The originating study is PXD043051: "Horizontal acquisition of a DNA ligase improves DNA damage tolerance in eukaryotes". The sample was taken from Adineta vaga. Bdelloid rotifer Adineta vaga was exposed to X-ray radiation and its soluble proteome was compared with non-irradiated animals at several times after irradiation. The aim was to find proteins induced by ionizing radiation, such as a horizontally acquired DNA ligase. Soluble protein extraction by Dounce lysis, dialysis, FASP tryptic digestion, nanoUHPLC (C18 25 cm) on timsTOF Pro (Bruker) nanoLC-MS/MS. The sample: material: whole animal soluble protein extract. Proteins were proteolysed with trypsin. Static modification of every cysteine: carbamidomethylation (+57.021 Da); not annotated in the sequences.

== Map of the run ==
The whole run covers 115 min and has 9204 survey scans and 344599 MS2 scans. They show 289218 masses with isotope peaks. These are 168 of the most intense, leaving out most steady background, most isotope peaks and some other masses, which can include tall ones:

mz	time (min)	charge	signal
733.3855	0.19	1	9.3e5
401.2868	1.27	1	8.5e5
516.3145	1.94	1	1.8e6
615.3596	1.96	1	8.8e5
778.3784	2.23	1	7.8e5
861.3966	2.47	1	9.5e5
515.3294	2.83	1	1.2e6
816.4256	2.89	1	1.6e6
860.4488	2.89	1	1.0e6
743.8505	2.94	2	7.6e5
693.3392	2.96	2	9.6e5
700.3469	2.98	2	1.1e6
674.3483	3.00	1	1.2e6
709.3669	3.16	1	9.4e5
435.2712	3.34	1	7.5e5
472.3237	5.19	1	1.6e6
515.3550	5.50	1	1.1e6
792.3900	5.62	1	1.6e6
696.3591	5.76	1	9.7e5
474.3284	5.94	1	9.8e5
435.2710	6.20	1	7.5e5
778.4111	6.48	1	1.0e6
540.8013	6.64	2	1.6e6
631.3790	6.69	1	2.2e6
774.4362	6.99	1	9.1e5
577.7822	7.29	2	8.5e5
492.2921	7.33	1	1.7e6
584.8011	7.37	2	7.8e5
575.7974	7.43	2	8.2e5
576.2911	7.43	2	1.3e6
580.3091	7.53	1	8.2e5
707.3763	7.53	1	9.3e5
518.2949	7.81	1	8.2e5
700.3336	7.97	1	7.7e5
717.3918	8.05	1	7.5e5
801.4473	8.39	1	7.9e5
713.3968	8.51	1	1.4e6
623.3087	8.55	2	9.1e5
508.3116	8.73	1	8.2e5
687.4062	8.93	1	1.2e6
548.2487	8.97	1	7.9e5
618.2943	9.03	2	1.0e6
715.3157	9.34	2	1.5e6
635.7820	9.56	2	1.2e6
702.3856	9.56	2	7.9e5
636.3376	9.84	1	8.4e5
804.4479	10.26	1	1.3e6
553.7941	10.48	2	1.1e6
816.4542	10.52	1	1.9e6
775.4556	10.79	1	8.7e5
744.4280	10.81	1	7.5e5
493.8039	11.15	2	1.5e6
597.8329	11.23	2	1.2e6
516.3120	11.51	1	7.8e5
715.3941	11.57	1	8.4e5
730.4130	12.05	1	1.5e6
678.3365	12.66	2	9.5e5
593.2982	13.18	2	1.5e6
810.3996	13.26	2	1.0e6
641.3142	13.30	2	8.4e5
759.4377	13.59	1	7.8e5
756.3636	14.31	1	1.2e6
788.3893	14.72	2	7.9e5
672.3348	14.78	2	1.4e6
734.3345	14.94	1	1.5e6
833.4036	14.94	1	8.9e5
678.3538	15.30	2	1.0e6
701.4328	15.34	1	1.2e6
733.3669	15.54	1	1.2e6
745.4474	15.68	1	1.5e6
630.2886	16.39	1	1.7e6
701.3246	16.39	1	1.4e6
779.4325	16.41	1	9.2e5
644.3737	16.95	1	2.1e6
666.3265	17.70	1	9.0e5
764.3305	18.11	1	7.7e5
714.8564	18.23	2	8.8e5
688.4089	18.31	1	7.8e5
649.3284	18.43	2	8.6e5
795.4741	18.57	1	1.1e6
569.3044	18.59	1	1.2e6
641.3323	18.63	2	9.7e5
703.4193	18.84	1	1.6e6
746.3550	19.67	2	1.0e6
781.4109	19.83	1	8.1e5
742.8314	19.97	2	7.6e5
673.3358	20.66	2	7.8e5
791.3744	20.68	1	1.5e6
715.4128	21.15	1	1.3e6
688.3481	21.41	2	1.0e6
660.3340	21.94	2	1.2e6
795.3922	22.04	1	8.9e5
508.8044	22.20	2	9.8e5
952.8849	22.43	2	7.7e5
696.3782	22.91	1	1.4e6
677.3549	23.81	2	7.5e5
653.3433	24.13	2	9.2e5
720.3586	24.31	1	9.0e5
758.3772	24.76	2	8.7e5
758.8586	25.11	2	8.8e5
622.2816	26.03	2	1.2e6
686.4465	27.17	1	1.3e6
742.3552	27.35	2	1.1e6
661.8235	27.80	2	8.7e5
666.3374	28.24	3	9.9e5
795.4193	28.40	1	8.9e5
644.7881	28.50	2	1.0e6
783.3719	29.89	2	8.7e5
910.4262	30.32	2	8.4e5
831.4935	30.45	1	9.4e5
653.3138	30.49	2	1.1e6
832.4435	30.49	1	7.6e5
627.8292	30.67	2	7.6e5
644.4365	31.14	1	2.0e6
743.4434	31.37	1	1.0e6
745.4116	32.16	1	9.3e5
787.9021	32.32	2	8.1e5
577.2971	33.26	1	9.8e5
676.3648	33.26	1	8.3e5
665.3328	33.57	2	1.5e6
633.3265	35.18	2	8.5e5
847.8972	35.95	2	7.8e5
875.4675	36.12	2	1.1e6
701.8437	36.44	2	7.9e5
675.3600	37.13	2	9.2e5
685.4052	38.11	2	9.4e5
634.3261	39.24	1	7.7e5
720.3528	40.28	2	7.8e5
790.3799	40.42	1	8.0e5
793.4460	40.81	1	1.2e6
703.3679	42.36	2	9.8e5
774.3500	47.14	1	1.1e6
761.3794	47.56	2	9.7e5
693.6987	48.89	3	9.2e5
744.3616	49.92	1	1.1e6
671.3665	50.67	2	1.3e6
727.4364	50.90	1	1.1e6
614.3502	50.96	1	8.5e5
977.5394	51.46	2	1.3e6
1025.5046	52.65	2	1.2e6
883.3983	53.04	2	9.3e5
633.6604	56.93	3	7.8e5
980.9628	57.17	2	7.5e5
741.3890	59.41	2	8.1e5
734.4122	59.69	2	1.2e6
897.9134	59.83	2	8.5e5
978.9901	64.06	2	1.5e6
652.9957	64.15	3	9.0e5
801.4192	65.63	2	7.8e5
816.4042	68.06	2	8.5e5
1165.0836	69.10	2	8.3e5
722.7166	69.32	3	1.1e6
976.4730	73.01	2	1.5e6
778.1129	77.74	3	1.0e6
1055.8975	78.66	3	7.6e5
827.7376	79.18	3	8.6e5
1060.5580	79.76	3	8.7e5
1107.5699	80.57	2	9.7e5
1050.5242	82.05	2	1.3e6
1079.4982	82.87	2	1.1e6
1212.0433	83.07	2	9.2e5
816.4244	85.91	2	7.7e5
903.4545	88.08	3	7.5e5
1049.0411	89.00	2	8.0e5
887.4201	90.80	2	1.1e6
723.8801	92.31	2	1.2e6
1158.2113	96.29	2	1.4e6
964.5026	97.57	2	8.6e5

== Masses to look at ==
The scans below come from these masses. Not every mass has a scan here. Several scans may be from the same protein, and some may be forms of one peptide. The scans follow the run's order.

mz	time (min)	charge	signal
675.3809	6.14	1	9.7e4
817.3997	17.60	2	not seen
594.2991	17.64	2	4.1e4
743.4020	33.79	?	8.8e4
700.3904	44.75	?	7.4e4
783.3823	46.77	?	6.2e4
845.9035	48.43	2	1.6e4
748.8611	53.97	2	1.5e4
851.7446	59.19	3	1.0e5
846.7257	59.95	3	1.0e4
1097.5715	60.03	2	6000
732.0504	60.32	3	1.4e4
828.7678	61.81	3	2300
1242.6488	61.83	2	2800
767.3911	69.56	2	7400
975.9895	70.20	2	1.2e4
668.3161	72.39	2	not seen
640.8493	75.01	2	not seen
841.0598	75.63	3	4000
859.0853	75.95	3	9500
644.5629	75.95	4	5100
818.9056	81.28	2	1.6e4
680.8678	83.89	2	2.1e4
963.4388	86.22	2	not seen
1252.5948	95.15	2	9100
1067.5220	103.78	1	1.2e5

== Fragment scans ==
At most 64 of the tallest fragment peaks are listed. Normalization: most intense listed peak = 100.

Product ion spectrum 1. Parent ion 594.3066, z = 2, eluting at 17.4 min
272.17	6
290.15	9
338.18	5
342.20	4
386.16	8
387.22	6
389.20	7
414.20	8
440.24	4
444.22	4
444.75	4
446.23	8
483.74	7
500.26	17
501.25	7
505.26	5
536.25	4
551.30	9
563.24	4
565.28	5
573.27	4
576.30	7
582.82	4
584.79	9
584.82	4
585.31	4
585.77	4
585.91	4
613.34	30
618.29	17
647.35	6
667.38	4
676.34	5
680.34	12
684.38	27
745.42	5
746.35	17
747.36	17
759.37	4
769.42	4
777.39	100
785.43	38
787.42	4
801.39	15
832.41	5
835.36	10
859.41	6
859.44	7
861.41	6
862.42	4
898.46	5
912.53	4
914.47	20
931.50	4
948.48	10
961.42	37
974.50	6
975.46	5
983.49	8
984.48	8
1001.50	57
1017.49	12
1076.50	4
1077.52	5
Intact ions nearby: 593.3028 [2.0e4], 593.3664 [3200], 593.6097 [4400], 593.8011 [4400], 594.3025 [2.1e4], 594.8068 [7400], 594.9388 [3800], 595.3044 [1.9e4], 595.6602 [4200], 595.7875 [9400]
Best candidate: unassigned

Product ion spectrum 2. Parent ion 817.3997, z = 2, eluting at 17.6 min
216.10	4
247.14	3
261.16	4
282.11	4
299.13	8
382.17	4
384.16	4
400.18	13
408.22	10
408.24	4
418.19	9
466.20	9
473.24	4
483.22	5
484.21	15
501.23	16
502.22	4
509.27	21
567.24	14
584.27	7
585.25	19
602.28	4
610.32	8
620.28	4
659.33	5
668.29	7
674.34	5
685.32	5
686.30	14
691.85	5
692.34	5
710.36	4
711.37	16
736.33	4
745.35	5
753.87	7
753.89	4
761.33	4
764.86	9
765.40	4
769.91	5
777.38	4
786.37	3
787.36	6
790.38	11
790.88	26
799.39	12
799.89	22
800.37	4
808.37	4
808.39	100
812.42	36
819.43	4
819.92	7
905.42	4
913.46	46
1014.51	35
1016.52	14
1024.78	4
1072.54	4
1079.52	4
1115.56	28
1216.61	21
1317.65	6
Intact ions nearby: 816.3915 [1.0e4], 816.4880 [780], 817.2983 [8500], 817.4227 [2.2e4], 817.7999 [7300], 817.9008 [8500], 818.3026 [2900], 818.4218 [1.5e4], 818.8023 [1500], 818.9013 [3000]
Best candidate: SQTTTTTLSHWQSR, 99%
What each peak is:
mz,ion
216.10,b2
299.13,b3-H2O
400.18,b4-H2O
418.19,b4
501.23,b5-H2O
602.28,b6-H2O
620.28,b6
659.33,y11++
800.37,y6
808.39,prec-H2O++
913.46,y7
1014.51,y8
1115.56,y9
1216.61,y10
1317.65,y11

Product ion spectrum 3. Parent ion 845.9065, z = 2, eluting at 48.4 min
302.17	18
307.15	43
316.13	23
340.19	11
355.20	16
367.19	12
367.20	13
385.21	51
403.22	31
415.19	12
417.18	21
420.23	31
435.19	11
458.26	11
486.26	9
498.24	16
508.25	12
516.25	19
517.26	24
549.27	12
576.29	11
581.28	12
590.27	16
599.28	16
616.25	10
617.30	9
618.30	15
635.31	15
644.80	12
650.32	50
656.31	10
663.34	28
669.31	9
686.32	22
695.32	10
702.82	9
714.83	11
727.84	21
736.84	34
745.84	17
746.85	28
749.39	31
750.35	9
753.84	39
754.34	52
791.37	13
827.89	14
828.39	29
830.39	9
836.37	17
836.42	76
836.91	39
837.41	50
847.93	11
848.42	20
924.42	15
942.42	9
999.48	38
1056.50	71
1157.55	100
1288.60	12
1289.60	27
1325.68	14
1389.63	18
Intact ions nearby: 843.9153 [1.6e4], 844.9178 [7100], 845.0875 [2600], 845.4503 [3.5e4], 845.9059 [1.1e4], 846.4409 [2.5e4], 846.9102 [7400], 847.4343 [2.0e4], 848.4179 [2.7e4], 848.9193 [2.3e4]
Best candidate: TVTTMTGYSVTEICK, 99%
What each peak is:
mz,ion
302.17,b3
307.15,y2
385.21,b4-H2O
403.22,b4
420.23,y3
435.19,int TTMT
516.25,b5-H2O
549.27,y4
617.30,b6-H2O
635.31,b6
644.80,y11++
650.32,y5
686.32,y12-H2O++
695.32,y12++
736.84,y13-H2O++
745.84,y13++
749.39,y6
836.42,y7
836.91,prec-H2O++
837.41,prec-H2O++ 13C
924.42,b9-H2O
942.42,b9
999.48,y8
1056.50,y9
1157.55,y10
1288.60,y11
1389.63,y12

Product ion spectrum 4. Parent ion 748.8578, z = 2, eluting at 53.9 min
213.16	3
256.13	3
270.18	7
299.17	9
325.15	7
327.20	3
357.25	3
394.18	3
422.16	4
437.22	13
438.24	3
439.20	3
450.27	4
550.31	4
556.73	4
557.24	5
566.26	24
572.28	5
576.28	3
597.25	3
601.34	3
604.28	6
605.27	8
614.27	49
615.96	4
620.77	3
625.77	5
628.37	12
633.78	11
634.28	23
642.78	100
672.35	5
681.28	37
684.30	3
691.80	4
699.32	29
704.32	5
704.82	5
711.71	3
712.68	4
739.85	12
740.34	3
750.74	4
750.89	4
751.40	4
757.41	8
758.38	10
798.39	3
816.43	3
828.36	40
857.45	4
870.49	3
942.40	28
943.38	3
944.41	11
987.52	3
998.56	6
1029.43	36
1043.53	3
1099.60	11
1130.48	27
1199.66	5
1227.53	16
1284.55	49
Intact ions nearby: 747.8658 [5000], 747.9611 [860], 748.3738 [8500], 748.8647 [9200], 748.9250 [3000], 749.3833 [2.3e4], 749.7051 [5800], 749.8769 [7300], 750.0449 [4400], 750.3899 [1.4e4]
Best candidate: VIGPTSNFDEFDR, 99%
What each peak is:
mz,ion
213.16,b2
256.13,int GPT
270.18,b3
437.22,y3
450.27,b5-H2O
556.73,y9-H2O++
557.24,y9-H2O++ 13C
566.26,y4
605.27,y10-H2O++
614.27,y10++
633.78,y11-H2O++
642.78,y11++
681.28,y5
699.32,y12++
739.85,prec-H2O++
740.34,prec-NH3++
816.43,b8
828.36,y6
942.40,y7
1029.43,y8
1130.48,y9
1227.53,y10
1284.55,y11

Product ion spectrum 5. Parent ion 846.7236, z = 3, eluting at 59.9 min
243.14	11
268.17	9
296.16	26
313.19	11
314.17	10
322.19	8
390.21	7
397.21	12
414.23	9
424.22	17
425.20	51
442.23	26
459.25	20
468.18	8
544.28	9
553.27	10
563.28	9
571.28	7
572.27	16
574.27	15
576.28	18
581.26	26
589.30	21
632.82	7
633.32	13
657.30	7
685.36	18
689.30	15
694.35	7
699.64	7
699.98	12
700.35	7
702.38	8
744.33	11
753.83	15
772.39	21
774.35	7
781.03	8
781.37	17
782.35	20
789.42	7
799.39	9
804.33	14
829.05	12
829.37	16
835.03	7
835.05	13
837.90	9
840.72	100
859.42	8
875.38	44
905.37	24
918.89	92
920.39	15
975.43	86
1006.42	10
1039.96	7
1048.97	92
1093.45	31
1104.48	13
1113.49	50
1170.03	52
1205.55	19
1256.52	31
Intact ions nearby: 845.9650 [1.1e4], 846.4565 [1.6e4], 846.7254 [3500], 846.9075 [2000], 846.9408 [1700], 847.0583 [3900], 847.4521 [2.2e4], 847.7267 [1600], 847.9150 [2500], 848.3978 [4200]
Best candidate: QALEFLSGEGHIYSTTDDDHFR, 99%
What each peak is:
mz,ion
243.14,int LE
296.16,b3-NH3
313.19,b3
314.17,int ALE
322.19,y2
390.21,int LEF
414.23,a4
424.22,b4-H2O
425.20,b4-NH3
442.23,b4
459.25,y3
571.28,b5-H2O
572.27,b5-NH3
574.27,y4
576.28,b11-H2O++
589.30,b5
632.82,b12-H2O++
633.32,b12-NH3++
685.36,b6-NH3
689.30,y5
702.38,b6
753.83,y12++
772.39,b7-NH3
782.35,y13++
789.42,b7
804.33,y6
840.72,prec-H2O+++
875.38,y15++
905.37,y7
918.89,y16++
975.43,y17++
1006.42,y8
1039.96,y18-H2O++
1048.97,y18++
1093.45,y9
1104.48,y19-H2O++
1113.49,y19++
1170.03,y20++
1205.55,y21++
1256.52,y10

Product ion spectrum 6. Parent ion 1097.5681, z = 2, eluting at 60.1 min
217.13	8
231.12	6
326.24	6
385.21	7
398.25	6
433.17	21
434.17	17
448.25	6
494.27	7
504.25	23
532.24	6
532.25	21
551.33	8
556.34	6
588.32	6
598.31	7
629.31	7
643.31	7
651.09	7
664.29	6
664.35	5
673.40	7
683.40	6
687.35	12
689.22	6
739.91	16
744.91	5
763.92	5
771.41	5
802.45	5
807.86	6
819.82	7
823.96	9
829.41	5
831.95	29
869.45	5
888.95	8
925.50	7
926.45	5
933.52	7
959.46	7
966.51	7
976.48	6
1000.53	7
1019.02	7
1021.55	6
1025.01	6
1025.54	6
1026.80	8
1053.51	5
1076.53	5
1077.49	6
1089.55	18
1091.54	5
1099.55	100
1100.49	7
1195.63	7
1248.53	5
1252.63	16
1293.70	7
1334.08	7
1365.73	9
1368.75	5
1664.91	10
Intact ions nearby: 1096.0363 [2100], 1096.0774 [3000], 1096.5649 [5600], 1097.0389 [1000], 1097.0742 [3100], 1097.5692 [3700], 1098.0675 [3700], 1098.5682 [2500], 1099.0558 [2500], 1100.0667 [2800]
Best candidate: MSDVVPSLLGPNSAATHTLQR, 90%
What each peak is:
mz,ion
398.25,y3-H2O
433.17,b4
504.25,a5
532.25,b5
598.31,y11++
629.31,b6
739.91,y14++
829.41,b8
831.95,y16++
966.51,y9-H2O
1195.63,y11
1252.63,y12
1365.73,y13

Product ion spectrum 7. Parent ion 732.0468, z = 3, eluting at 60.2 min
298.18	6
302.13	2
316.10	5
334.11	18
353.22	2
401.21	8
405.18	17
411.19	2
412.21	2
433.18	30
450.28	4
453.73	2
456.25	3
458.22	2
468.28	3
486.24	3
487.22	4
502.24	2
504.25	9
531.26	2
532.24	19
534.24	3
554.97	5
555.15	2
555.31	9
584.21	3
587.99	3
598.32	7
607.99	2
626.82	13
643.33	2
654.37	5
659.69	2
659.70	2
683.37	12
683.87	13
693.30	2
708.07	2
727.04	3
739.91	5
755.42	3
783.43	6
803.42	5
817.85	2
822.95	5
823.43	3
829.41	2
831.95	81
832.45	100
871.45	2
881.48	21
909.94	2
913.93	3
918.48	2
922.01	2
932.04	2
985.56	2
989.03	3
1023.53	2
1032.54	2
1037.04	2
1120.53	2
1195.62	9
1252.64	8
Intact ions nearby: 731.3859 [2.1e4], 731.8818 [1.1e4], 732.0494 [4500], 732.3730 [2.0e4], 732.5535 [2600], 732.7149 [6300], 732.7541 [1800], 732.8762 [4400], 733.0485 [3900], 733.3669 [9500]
Same neutral mass as scan 6, at another charge and at about the same time. Recurring here: that scan's b4, b5, b8, y11, y11++, y12, y14++ and y16++.
Best candidate: MSDVVPSLLGPNSAATHTLQR, 99%
What each peak is:
mz,ion
298.18,int PSL
302.13,int SDV
316.10,b3-H2O
334.11,b3
401.21,int SDVV
405.18,a4
433.18,b4
468.28,int PSLLG
504.25,a5
532.24,b5
598.32,y11++
626.82,y12++
654.37,y5
683.37,y13++
683.87,y13++ 13C
739.91,y14++
755.42,y6
783.43,y15++
822.95,y16-H2O++
823.43,y16-NH3++
829.41,b8
831.95,y16++
832.45,y16++ 13C
881.48,y17++
922.01,y18-H2O++
1023.53,y20-NH3++
1195.62,y11
1252.64,y12

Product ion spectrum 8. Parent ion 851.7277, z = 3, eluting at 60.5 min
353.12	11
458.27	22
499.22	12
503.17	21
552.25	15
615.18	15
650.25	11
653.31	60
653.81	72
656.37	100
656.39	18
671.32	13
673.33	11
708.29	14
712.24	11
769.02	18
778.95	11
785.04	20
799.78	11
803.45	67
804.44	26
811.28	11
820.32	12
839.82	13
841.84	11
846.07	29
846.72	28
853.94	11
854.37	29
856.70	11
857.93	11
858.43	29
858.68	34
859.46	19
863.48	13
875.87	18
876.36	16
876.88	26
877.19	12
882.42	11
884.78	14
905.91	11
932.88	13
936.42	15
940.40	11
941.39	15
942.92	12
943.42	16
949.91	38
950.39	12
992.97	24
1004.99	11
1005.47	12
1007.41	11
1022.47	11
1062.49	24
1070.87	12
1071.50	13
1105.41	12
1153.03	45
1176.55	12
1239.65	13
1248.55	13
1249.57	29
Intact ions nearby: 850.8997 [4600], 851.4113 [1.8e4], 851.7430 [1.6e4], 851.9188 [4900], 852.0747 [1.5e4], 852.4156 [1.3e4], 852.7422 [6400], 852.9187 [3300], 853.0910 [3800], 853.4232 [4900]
Best candidate: TFYSAVGNHEAAPCNMFPTPSVR, 90%
What each peak is:
mz,ion
458.27,y4
499.22,b4
503.17,int PCNM
552.25,b5-H2O
653.31,y11++
653.81,y11++ 13C
656.37,y6
769.02,y21+++
803.45,y7
875.87,b16++
905.91,y16-NH3++
940.40,b17-H2O++
942.92,y17++
943.42,y17++ 13C
1062.49,y20-H2O++
1071.50,y20++
1153.03,y21++
1248.55,b12

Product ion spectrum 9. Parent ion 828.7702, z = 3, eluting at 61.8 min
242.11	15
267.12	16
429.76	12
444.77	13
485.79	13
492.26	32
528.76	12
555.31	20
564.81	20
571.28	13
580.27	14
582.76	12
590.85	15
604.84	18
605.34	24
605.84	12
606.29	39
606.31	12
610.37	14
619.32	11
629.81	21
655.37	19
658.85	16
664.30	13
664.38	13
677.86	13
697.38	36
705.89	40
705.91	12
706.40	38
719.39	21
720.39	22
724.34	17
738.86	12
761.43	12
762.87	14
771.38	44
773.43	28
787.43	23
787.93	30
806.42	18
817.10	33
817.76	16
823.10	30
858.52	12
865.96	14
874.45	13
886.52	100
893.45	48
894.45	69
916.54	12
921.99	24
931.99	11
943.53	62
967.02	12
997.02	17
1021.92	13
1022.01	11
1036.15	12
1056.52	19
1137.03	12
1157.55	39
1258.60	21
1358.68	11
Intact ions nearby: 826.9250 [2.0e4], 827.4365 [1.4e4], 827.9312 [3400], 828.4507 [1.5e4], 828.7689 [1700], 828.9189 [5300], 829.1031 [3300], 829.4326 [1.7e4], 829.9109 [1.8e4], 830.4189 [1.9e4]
Best candidate: RPVSVAYIGPSVTTYSSLNPGYR, 99%
What each peak is:
mz,ion
242.11,int GPS
492.26,y4
528.76,y9++
555.31,b11-H2O++
604.84,b12-H2O++
605.34,b12-NH3++
606.29,y5
610.37,b6
629.81,y11++
655.37,b13-H2O++
664.38,b13++
705.89,b14-H2O++
719.39,y6
762.87,y14-NH3++
771.38,y14++
773.43,b7
787.43,b15-H2O++
787.93,b15-NH3++
806.42,y7
823.10,prec-NH3+++
858.52,a8
874.45,b17-H2O++
886.52,b8
893.45,y8
943.53,b9
997.02,b19++
1056.52,y9
1157.55,y10
1258.60,y11

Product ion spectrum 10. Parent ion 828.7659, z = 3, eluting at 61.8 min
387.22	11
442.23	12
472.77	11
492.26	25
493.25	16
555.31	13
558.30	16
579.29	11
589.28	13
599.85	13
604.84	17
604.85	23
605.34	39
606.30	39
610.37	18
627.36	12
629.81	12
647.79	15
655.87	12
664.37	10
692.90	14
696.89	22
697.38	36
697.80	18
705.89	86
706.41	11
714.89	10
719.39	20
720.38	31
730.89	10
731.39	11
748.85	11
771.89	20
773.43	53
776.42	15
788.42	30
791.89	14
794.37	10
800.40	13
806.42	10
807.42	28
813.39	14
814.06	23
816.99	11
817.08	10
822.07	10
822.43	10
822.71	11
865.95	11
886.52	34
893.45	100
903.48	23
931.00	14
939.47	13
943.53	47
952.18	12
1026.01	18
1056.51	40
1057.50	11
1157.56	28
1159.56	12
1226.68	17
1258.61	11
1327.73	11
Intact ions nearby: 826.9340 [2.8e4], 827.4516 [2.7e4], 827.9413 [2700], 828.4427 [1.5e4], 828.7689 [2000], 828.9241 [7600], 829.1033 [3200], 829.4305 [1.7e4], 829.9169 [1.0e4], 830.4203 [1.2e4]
The same precursor as scan 9 and at about the same time. The peaks in common include that scan's y5, y6, y7, y8, y9, y10, y11 and y11++.
Best candidate: RPVSVAYIGPSVTTYSSLNPGYR, 99%
What each peak is:
mz,ion
387.22,b7++
492.26,y4
555.31,b11-H2O++
579.29,y10++
589.28,y5-NH3
604.84,b12-H2O++
605.34,b12-NH3++
606.30,y5
610.37,b6
629.81,y11++
655.87,b13-NH3++
664.37,b13++
705.89,b14-H2O++
714.89,b14++
719.39,y6
773.43,b7
806.42,y7
886.52,b8
893.45,y8
931.00,b18-H2O++
943.53,b9
1056.51,y9
1157.56,y10
1226.68,b12
1258.61,y11
1327.73,b13

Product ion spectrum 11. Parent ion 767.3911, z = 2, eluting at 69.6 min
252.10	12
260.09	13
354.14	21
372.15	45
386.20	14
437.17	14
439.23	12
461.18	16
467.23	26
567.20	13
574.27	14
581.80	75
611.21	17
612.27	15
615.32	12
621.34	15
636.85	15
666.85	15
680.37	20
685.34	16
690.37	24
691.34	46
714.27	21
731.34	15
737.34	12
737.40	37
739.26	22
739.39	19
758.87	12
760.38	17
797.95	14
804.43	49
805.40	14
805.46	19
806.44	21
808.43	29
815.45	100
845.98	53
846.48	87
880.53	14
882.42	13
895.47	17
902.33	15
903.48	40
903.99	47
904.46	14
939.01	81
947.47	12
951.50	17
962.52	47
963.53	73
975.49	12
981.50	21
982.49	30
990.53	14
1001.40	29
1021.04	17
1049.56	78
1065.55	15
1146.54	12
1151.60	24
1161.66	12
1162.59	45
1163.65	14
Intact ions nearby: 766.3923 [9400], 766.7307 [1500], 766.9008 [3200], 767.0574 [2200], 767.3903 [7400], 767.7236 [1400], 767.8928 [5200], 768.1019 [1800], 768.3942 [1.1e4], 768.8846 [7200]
Best candidate: ENQISFPDELLTK, 80%
What each peak is:
mz,ion
354.14,b3-H2O
372.15,b3
467.23,b4-H2O
636.85,y11-H2O++
758.87,prec-NH3++
815.45,y7
962.52,y8
1049.56,y9

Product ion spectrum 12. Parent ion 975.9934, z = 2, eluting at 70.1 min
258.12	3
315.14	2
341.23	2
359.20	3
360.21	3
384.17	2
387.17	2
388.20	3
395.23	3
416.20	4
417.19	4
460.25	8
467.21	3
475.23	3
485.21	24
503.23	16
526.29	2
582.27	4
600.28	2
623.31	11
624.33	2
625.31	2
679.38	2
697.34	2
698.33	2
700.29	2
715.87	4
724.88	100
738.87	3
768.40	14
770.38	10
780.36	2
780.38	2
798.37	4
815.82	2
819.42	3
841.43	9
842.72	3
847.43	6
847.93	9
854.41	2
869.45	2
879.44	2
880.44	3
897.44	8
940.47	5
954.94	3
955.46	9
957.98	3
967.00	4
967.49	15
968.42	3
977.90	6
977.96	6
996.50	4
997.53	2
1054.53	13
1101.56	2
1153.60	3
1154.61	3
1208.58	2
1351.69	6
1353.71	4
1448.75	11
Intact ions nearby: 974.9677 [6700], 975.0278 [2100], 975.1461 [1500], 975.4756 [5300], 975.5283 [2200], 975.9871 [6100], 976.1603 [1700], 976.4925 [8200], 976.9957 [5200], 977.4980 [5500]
Best candidate: AWGTSPPTVVNAFYTPSR, 99%
What each peak is:
mz,ion
258.12,b2
315.14,b3
359.20,y3
388.20,a4
395.23,int PPTV
416.20,b4
460.25,y4
475.23,a5
485.21,b5-H2O
503.23,b5
582.27,b6-H2O
600.28,b6
623.31,y5
697.34,b7
715.87,y13-H2O++
724.88,y13++
768.40,y14++
770.38,y6
780.36,b8-H2O
798.37,b8
841.43,y7
847.43,y16++
847.93,y16++ 13C
869.45,a9
879.44,b9-H2O
897.44,b9
940.47,y17++
955.46,y8
967.00,prec-H2O++
967.49,prec-NH3++
996.50,b10
1054.53,y9
1153.60,y10
1154.61,y10 13C
1351.69,y12
1448.75,y13

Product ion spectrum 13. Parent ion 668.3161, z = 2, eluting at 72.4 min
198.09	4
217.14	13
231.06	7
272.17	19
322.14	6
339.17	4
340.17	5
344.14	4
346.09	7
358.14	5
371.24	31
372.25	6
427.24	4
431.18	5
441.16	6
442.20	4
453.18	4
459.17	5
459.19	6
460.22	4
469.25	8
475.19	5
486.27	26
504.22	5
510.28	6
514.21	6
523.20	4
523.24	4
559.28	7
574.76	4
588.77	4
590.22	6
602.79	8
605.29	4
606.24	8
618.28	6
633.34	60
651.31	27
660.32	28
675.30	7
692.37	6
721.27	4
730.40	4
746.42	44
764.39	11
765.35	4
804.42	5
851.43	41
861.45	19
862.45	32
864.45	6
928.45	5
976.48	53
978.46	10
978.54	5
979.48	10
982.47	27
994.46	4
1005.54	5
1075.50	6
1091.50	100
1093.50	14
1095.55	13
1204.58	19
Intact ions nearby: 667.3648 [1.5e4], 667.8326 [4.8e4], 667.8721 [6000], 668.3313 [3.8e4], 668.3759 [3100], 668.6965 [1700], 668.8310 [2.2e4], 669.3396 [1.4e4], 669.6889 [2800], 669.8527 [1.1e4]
Best candidate: MLDDDLFDVPR, 50% / MLDDDIFDVPR, 50%
The sequence fits with Ile and with Leu.
What each peak is, taking the likeliest candidate:
mz,ion
217.14,a2
272.17,y2
344.14,int LDD
346.09,int DDD
371.24,y3
459.17,int LDDD
469.25,y4-NH3
475.19,b4
486.27,y4
590.22,b5
602.79,y10++
633.34,y5
746.42,y6
861.45,y7
976.48,y8
1091.50,y9
1204.58,y10

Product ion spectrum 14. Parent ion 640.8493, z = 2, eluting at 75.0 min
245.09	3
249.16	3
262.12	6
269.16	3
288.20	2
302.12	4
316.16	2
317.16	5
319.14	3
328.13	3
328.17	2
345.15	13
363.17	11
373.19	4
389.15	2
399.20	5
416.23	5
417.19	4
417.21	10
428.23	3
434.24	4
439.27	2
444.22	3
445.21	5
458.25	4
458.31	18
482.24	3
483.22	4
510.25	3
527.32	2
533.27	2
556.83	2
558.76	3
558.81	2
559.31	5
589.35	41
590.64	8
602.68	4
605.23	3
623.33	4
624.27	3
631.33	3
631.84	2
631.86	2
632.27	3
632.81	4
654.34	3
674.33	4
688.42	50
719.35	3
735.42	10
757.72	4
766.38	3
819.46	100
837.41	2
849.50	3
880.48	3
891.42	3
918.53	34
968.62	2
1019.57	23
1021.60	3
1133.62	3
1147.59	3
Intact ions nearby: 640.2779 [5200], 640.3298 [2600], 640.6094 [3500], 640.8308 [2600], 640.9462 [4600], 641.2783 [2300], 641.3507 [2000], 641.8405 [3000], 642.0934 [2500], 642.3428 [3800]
Best candidate: FNTVMVMGLIR, 99%
What each peak is:
mz,ion
245.09,b2-NH3
262.12,b2
288.20,y2
345.15,b3-H2O
363.17,b3
444.22,b4-H2O
445.21,b4-NH3
458.31,y4
589.35,y5
631.84,prec-H2O++
674.33,b6-H2O
688.42,y6
819.46,y7
918.53,y8
1019.57,y9
1133.62,y10

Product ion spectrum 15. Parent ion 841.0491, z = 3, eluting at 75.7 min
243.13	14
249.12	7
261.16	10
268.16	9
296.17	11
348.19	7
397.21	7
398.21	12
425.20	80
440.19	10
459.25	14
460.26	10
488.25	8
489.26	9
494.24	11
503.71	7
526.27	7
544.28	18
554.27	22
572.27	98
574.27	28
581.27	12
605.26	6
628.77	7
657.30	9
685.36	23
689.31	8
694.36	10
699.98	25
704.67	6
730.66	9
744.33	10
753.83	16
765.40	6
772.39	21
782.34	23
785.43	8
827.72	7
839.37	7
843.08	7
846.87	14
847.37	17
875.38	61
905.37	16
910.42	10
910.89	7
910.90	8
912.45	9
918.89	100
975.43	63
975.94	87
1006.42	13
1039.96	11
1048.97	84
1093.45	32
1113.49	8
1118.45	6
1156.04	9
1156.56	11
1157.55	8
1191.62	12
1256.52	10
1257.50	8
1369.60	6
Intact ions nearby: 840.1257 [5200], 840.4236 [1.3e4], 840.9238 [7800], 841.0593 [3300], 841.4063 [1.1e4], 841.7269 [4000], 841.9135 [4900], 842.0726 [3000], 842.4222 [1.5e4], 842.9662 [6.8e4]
Relative to scan 5, this peptide measures about 17.02 Da lighter. Recurring here: that scan's y10, y12++, y13++, y15++, y16++, y17++, y18++ and y19++. Moved by the same mass: that scan's b4 to 425.20, b5 to 572.27, b6 to 685.36, b7 to 772.39.
Best candidate: (-17.03)-QALEFLSGEGHIYSTTDDDHFR, 99%
What each peak is:
mz,ion
243.13,int LE
261.16,int FL
268.16,a3
348.19,int FLS
397.21,a4
425.20,b4
459.25,y3
503.71,y8++
544.28,a5
554.27,b5-H2O
572.27,b5
574.27,y4
628.77,y10++
685.36,b6
689.31,y5
753.83,y12++
772.39,b7
782.34,y13++
846.87,y14++
847.37,y14++ 13C
875.38,y15++
905.37,y7
918.89,y16++
975.43,y17++
975.94,y17++ 13C
1006.42,y8
1039.96,y18-H2O++
1048.97,y18++
1093.45,y9
1113.49,y19++
1256.52,y10
1369.60,y11

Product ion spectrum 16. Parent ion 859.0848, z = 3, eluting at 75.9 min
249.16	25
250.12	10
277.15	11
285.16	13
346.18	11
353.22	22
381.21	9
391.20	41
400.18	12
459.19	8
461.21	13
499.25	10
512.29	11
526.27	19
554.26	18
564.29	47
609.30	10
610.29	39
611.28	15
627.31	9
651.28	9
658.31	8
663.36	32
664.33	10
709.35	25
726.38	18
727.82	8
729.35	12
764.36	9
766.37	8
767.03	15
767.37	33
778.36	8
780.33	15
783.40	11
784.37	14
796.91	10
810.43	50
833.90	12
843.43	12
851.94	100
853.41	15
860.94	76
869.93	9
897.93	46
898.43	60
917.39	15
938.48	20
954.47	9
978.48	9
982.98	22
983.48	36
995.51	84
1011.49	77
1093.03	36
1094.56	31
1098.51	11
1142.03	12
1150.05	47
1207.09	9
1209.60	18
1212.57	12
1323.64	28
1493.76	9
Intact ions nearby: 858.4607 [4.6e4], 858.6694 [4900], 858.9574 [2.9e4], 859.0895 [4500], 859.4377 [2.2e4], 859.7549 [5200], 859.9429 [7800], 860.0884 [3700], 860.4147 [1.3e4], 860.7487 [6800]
Best candidate: YLNYGGIGAVIGHEITHGFDDNGR, 99%
What each peak is:
mz,ion
249.16,a2
277.15,b2
285.16,int GGIG
346.18,y3
391.20,b3
459.19,y8++
461.21,y4
526.27,a4
554.26,b4
611.28,b5
651.28,b6-NH3
727.82,y13++
764.36,b7-NH3
767.03,y22+++
767.37,y22+++ 13C
780.33,y7
784.37,y14++
833.90,y15++
853.41,prec-NH3+++
897.93,y17++
898.43,y17++ 13C
917.39,y8
954.47,y18++
982.98,y19++
983.48,y19++ 13C
1011.49,y20++
1093.03,y21++
1150.05,y22++

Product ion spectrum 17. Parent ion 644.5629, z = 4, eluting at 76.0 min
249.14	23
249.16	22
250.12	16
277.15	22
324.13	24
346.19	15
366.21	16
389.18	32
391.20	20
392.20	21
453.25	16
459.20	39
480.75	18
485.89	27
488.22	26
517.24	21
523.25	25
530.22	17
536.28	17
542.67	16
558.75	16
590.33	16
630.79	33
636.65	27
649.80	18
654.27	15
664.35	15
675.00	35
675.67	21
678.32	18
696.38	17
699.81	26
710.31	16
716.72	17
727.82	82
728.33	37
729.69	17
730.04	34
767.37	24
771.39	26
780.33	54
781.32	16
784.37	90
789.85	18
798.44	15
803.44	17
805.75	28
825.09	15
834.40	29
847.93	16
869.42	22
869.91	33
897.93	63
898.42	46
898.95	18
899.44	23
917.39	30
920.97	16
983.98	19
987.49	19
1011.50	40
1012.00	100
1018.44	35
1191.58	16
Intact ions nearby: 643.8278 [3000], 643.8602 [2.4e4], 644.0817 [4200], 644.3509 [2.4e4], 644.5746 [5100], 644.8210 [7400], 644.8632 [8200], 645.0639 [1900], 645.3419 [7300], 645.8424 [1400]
Same neutral mass as scan 16, at another charge and at about the same time. Shared peaks include scan 16's y3, y7, y8, y8++, y13++, y14++, y17++ and y20++.
Best candidate: YLNYGGIGAVIGHEITHGFDDNGR, 99%
What each peak is:
mz,ion
249.16,a2
277.15,b2
324.13,int GHE
346.19,y3
391.20,b3
459.20,y8++
523.25,y14+++
630.79,y11++
636.65,y18+++
727.82,y13++
780.33,y7
784.37,y14++
869.42,y16++
869.91,y16++ 13C
897.93,y17++
917.39,y8
1011.50,y20++
1018.44,y9

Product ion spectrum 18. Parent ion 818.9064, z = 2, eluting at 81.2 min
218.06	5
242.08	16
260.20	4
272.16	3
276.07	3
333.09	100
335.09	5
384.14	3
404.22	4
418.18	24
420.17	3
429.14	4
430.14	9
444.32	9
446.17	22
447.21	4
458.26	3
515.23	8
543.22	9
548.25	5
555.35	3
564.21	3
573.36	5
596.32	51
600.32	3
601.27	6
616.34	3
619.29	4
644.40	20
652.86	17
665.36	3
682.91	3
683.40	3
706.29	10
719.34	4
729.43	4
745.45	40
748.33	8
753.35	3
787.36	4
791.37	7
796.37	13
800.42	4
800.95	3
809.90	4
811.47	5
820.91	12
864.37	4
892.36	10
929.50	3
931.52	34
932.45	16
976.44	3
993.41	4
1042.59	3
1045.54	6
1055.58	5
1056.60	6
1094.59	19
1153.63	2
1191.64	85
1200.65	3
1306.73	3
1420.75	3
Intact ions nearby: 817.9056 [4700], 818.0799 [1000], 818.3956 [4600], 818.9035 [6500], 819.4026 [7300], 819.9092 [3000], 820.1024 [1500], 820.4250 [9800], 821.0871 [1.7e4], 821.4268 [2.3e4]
Best candidate: GCDLPYWTAEALLK, 99%
What each peak is:
mz,ion
218.06,b2
260.20,y2
276.07,int CD
333.09,b3
418.18,a4
444.32,y4
446.17,b4
447.21,int PYW
515.23,a5
543.22,b5
548.25,int PYWT
555.35,y5-H2O
573.36,y5
596.32,y10++
619.29,int PYWTA
644.40,y6
652.86,y11++
706.29,b6
745.45,y7
748.33,int PYWTAE
809.90,prec-H2O++
864.37,a7
892.36,b7
931.52,y8
993.41,b8
1094.59,y9
1191.64,y10

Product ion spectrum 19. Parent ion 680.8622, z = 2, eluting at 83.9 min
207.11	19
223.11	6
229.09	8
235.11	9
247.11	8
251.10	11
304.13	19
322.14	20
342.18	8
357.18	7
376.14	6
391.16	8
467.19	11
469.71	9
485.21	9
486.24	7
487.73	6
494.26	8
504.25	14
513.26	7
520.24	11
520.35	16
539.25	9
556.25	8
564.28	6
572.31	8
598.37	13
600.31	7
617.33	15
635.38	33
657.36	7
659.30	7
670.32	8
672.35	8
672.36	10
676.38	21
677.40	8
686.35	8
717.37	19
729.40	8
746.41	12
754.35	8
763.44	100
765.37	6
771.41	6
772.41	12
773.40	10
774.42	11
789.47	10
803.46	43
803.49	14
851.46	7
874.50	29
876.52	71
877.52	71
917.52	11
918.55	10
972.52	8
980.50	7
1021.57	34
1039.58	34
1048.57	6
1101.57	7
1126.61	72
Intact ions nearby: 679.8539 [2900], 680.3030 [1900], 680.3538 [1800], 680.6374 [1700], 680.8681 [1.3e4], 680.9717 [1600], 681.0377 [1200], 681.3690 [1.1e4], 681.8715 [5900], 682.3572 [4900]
Best candidate: SFSYLQDFLLK, 99%
What each peak is:
mz,ion
223.11,int SY-CO
235.11,b2
251.10,int SY
304.13,b3-H2O
322.14,b3
357.18,int LQD
391.16,int QDF
467.19,b4-H2O
485.21,b4
520.24,int YLQD
520.35,y4
635.38,y5
672.35,prec-NH3++
746.41,y6-NH3
763.44,y6
876.52,y7
877.52,y7 13C
1021.57,y8-H2O
1039.58,y8
1126.61,y9

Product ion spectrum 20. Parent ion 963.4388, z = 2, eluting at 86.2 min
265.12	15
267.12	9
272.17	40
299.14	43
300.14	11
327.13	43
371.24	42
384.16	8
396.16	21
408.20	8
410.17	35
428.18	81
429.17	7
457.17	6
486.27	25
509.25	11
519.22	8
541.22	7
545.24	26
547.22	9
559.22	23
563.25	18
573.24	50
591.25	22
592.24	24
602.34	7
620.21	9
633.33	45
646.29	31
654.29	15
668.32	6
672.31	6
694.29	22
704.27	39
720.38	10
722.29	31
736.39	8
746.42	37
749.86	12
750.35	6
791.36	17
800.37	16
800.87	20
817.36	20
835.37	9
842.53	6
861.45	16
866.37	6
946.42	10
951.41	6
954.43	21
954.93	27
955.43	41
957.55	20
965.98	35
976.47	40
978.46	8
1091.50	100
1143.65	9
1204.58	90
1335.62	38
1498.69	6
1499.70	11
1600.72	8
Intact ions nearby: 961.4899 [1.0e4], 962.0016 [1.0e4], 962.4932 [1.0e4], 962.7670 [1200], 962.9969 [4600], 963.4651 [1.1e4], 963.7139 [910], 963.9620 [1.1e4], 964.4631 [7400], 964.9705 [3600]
Best candidate: YYTYMLDDDLFDVPR, 99%
What each peak is:
mz,ion
265.12,int YT
272.17,y2
299.14,a2
327.13,b2
371.24,y3
396.16,int TYM
408.20,int YML
410.17,b3-H2O
428.18,b3
486.27,y4
509.25,int TYML
559.22,int YTYM
563.25,a4
573.24,b4-H2O
591.25,b4
633.33,y5
668.32,y11++
694.29,a5
704.27,b5-H2O
722.29,b5
746.42,y6
749.86,y12++
791.36,y13-H2O++
800.37,y13++
800.87,y13++ 13C
817.36,b6-H2O
835.37,b6
861.45,y7
954.43,prec-H2O++
954.93,prec-NH3++
955.43,prec-NH3++ 13C
976.47,y8
1091.50,y9
1204.58,y10
1335.62,y11
1498.69,y12

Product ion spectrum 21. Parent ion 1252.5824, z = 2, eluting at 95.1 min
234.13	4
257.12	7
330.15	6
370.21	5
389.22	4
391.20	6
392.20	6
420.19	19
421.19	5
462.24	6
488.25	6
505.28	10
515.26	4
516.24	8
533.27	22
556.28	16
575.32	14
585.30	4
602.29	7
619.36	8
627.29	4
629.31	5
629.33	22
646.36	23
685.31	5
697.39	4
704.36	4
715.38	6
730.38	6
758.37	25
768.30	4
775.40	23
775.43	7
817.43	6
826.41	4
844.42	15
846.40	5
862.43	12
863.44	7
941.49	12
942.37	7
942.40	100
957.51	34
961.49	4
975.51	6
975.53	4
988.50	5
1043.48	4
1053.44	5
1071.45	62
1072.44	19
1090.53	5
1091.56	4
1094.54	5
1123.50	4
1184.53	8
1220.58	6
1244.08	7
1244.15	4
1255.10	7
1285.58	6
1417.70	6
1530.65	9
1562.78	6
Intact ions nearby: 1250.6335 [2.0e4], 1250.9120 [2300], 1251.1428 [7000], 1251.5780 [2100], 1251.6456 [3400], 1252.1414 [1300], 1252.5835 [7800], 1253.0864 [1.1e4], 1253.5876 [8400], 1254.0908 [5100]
Best candidate: AANYLLESIDETIEPCEDFFK, 99%
What each peak is:
mz,ion
257.12,b3
391.20,int NYL
392.20,a4
420.19,b4
462.24,int ANYL
505.28,a5
515.26,b5-H2O
516.24,b5-NH3
533.27,b5
556.28,y4
629.33,b6-NH3
646.36,b6
685.31,y5
758.37,b7-NH3
775.40,b7
844.42,b8-H2O
862.43,b8
942.40,y7
957.51,b9-H2O
975.51,b9
1053.44,y8-H2O
1071.45,y8
1090.53,b10
1184.53,y9
1244.08,prec-NH3++
1285.58,y10
1562.78,b14

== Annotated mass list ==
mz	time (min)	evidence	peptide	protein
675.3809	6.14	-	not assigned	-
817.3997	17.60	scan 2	SQTTTTTLSHWQSR	Kazal-like domain-containing protein (A0A814JJH3)
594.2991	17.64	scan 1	not assigned	-
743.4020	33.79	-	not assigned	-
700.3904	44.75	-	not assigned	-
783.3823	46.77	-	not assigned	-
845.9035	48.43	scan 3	TVTTMTGYSVTEICK	Replication protein A C-terminal domain-containing protein (A0A815PIX1)
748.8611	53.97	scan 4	VIGPTSNFDEFDR	a variant or close relative of Uncharacterized protein (A0A814DML9)
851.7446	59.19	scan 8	TFYSAVGNHEAAPCNMFPTPSVR	Sphingomyelin phosphodiesterase (A0A813X395)
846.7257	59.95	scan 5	QALEFLSGEGHIYSTTDDDHFR	Replication protein A C-terminal domain-containing protein (A0A815PIX1)
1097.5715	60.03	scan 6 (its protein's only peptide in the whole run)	MSDVVPSLLGPNSAATHTLQR	Golgi SNAP receptor complex member 1 (A0A814K066) (rests on one peptide)
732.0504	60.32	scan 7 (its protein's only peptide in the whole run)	MSDVVPSLLGPNSAATHTLQR	Golgi SNAP receptor complex member 1 (A0A814K066) (rests on one peptide)
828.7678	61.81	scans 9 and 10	RPVSVAYIGPSVTTYSSLNPGYR	Sphingomyelin phosphodiesterase (A0A813X395)
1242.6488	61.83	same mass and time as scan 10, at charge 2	RPVSVAYIGPSVTTYSSLNPGYR	Sphingomyelin phosphodiesterase (A0A813X395)
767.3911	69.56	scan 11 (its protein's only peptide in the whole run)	ENQISFPDELLTK (uncertain)	Cyclin-like domain-containing protein (A0A815ZGS7), if the peptide is right (rests on one peptide)
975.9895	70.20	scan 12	AWGTSPPTVVNAFYTPSR	Uncharacterized protein (A0A814DML9)
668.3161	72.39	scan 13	MLDDDLFDVPR (I or L uncertain)	SET domain-containing protein-lysine N-methyltransferase (A0A814RS21)
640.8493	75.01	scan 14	FNTVMVMGLIR	Replication protein A C-terminal domain-containing protein (A0A815PIX1)
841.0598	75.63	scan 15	(-17.03)-QALEFLSGEGHIYSTTDDDHFR	Replication protein A C-terminal domain-containing protein (A0A815PIX1)
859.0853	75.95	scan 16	YLNYGGIGAVIGHEITHGFDDNGR	Uncharacterized protein (A0A814DML9)
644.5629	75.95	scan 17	YLNYGGIGAVIGHEITHGFDDNGR	Uncharacterized protein (A0A814DML9)
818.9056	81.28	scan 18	GCDLPYWTAEALLK	Sphingomyelin phosphodiesterase (A0A813X395)
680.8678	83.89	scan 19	SFSYLQDFLLK	Kazal-like domain-containing protein (A0A814JJH3)
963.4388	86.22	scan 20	YYTYMLDDDLFDVPR	SET domain-containing protein-lysine N-methyltransferase (A0A814RS21)
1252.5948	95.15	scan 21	AANYLLESIDETIEPCEDFFK	a variant or close relative of Uncharacterized protein (A0A814DML9)
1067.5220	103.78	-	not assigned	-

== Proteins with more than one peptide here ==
- Scans 2 and 19: 2 peptides of Kazal-like domain-containing protein (OKA104_LOCUS19175, A0A814JJH3, Adineta steineri). These scans cover residues 204-214 and 379-392 of its 654 residues.
- Scans 3, 5, 14 and 15: 3 peptides of Replication protein A C-terminal domain-containing protein (XAT740_LOCUS36838, A0A815PIX1, Adineta ricciae). These scans cover residues 63-73, 203-217 and 229-250 of its 254 residues.
- Scans 4, 12, 16, 17 and 21: 4 peptides of Uncharacterized protein (XAT740_LOCUS11009, A0A814DML9, Adineta ricciae) or of its close relatives.
- Scans 8, 9, 10 and 18: 3 peptides of Sphingomyelin phosphodiesterase (EDS130_LOCUS7717, A0A813X395, Adineta ricciae). These scans cover residues 237-250, 300-322 and 463-485 of its 601 residues.
- Scans 13 and 20: 2 peptides of SET domain-containing protein-lysine N-methyltransferase (EDS130_LOCUS21927, A0A814RS21, Adineta ricciae). These scans cover residues 76-90 of its 204 residues.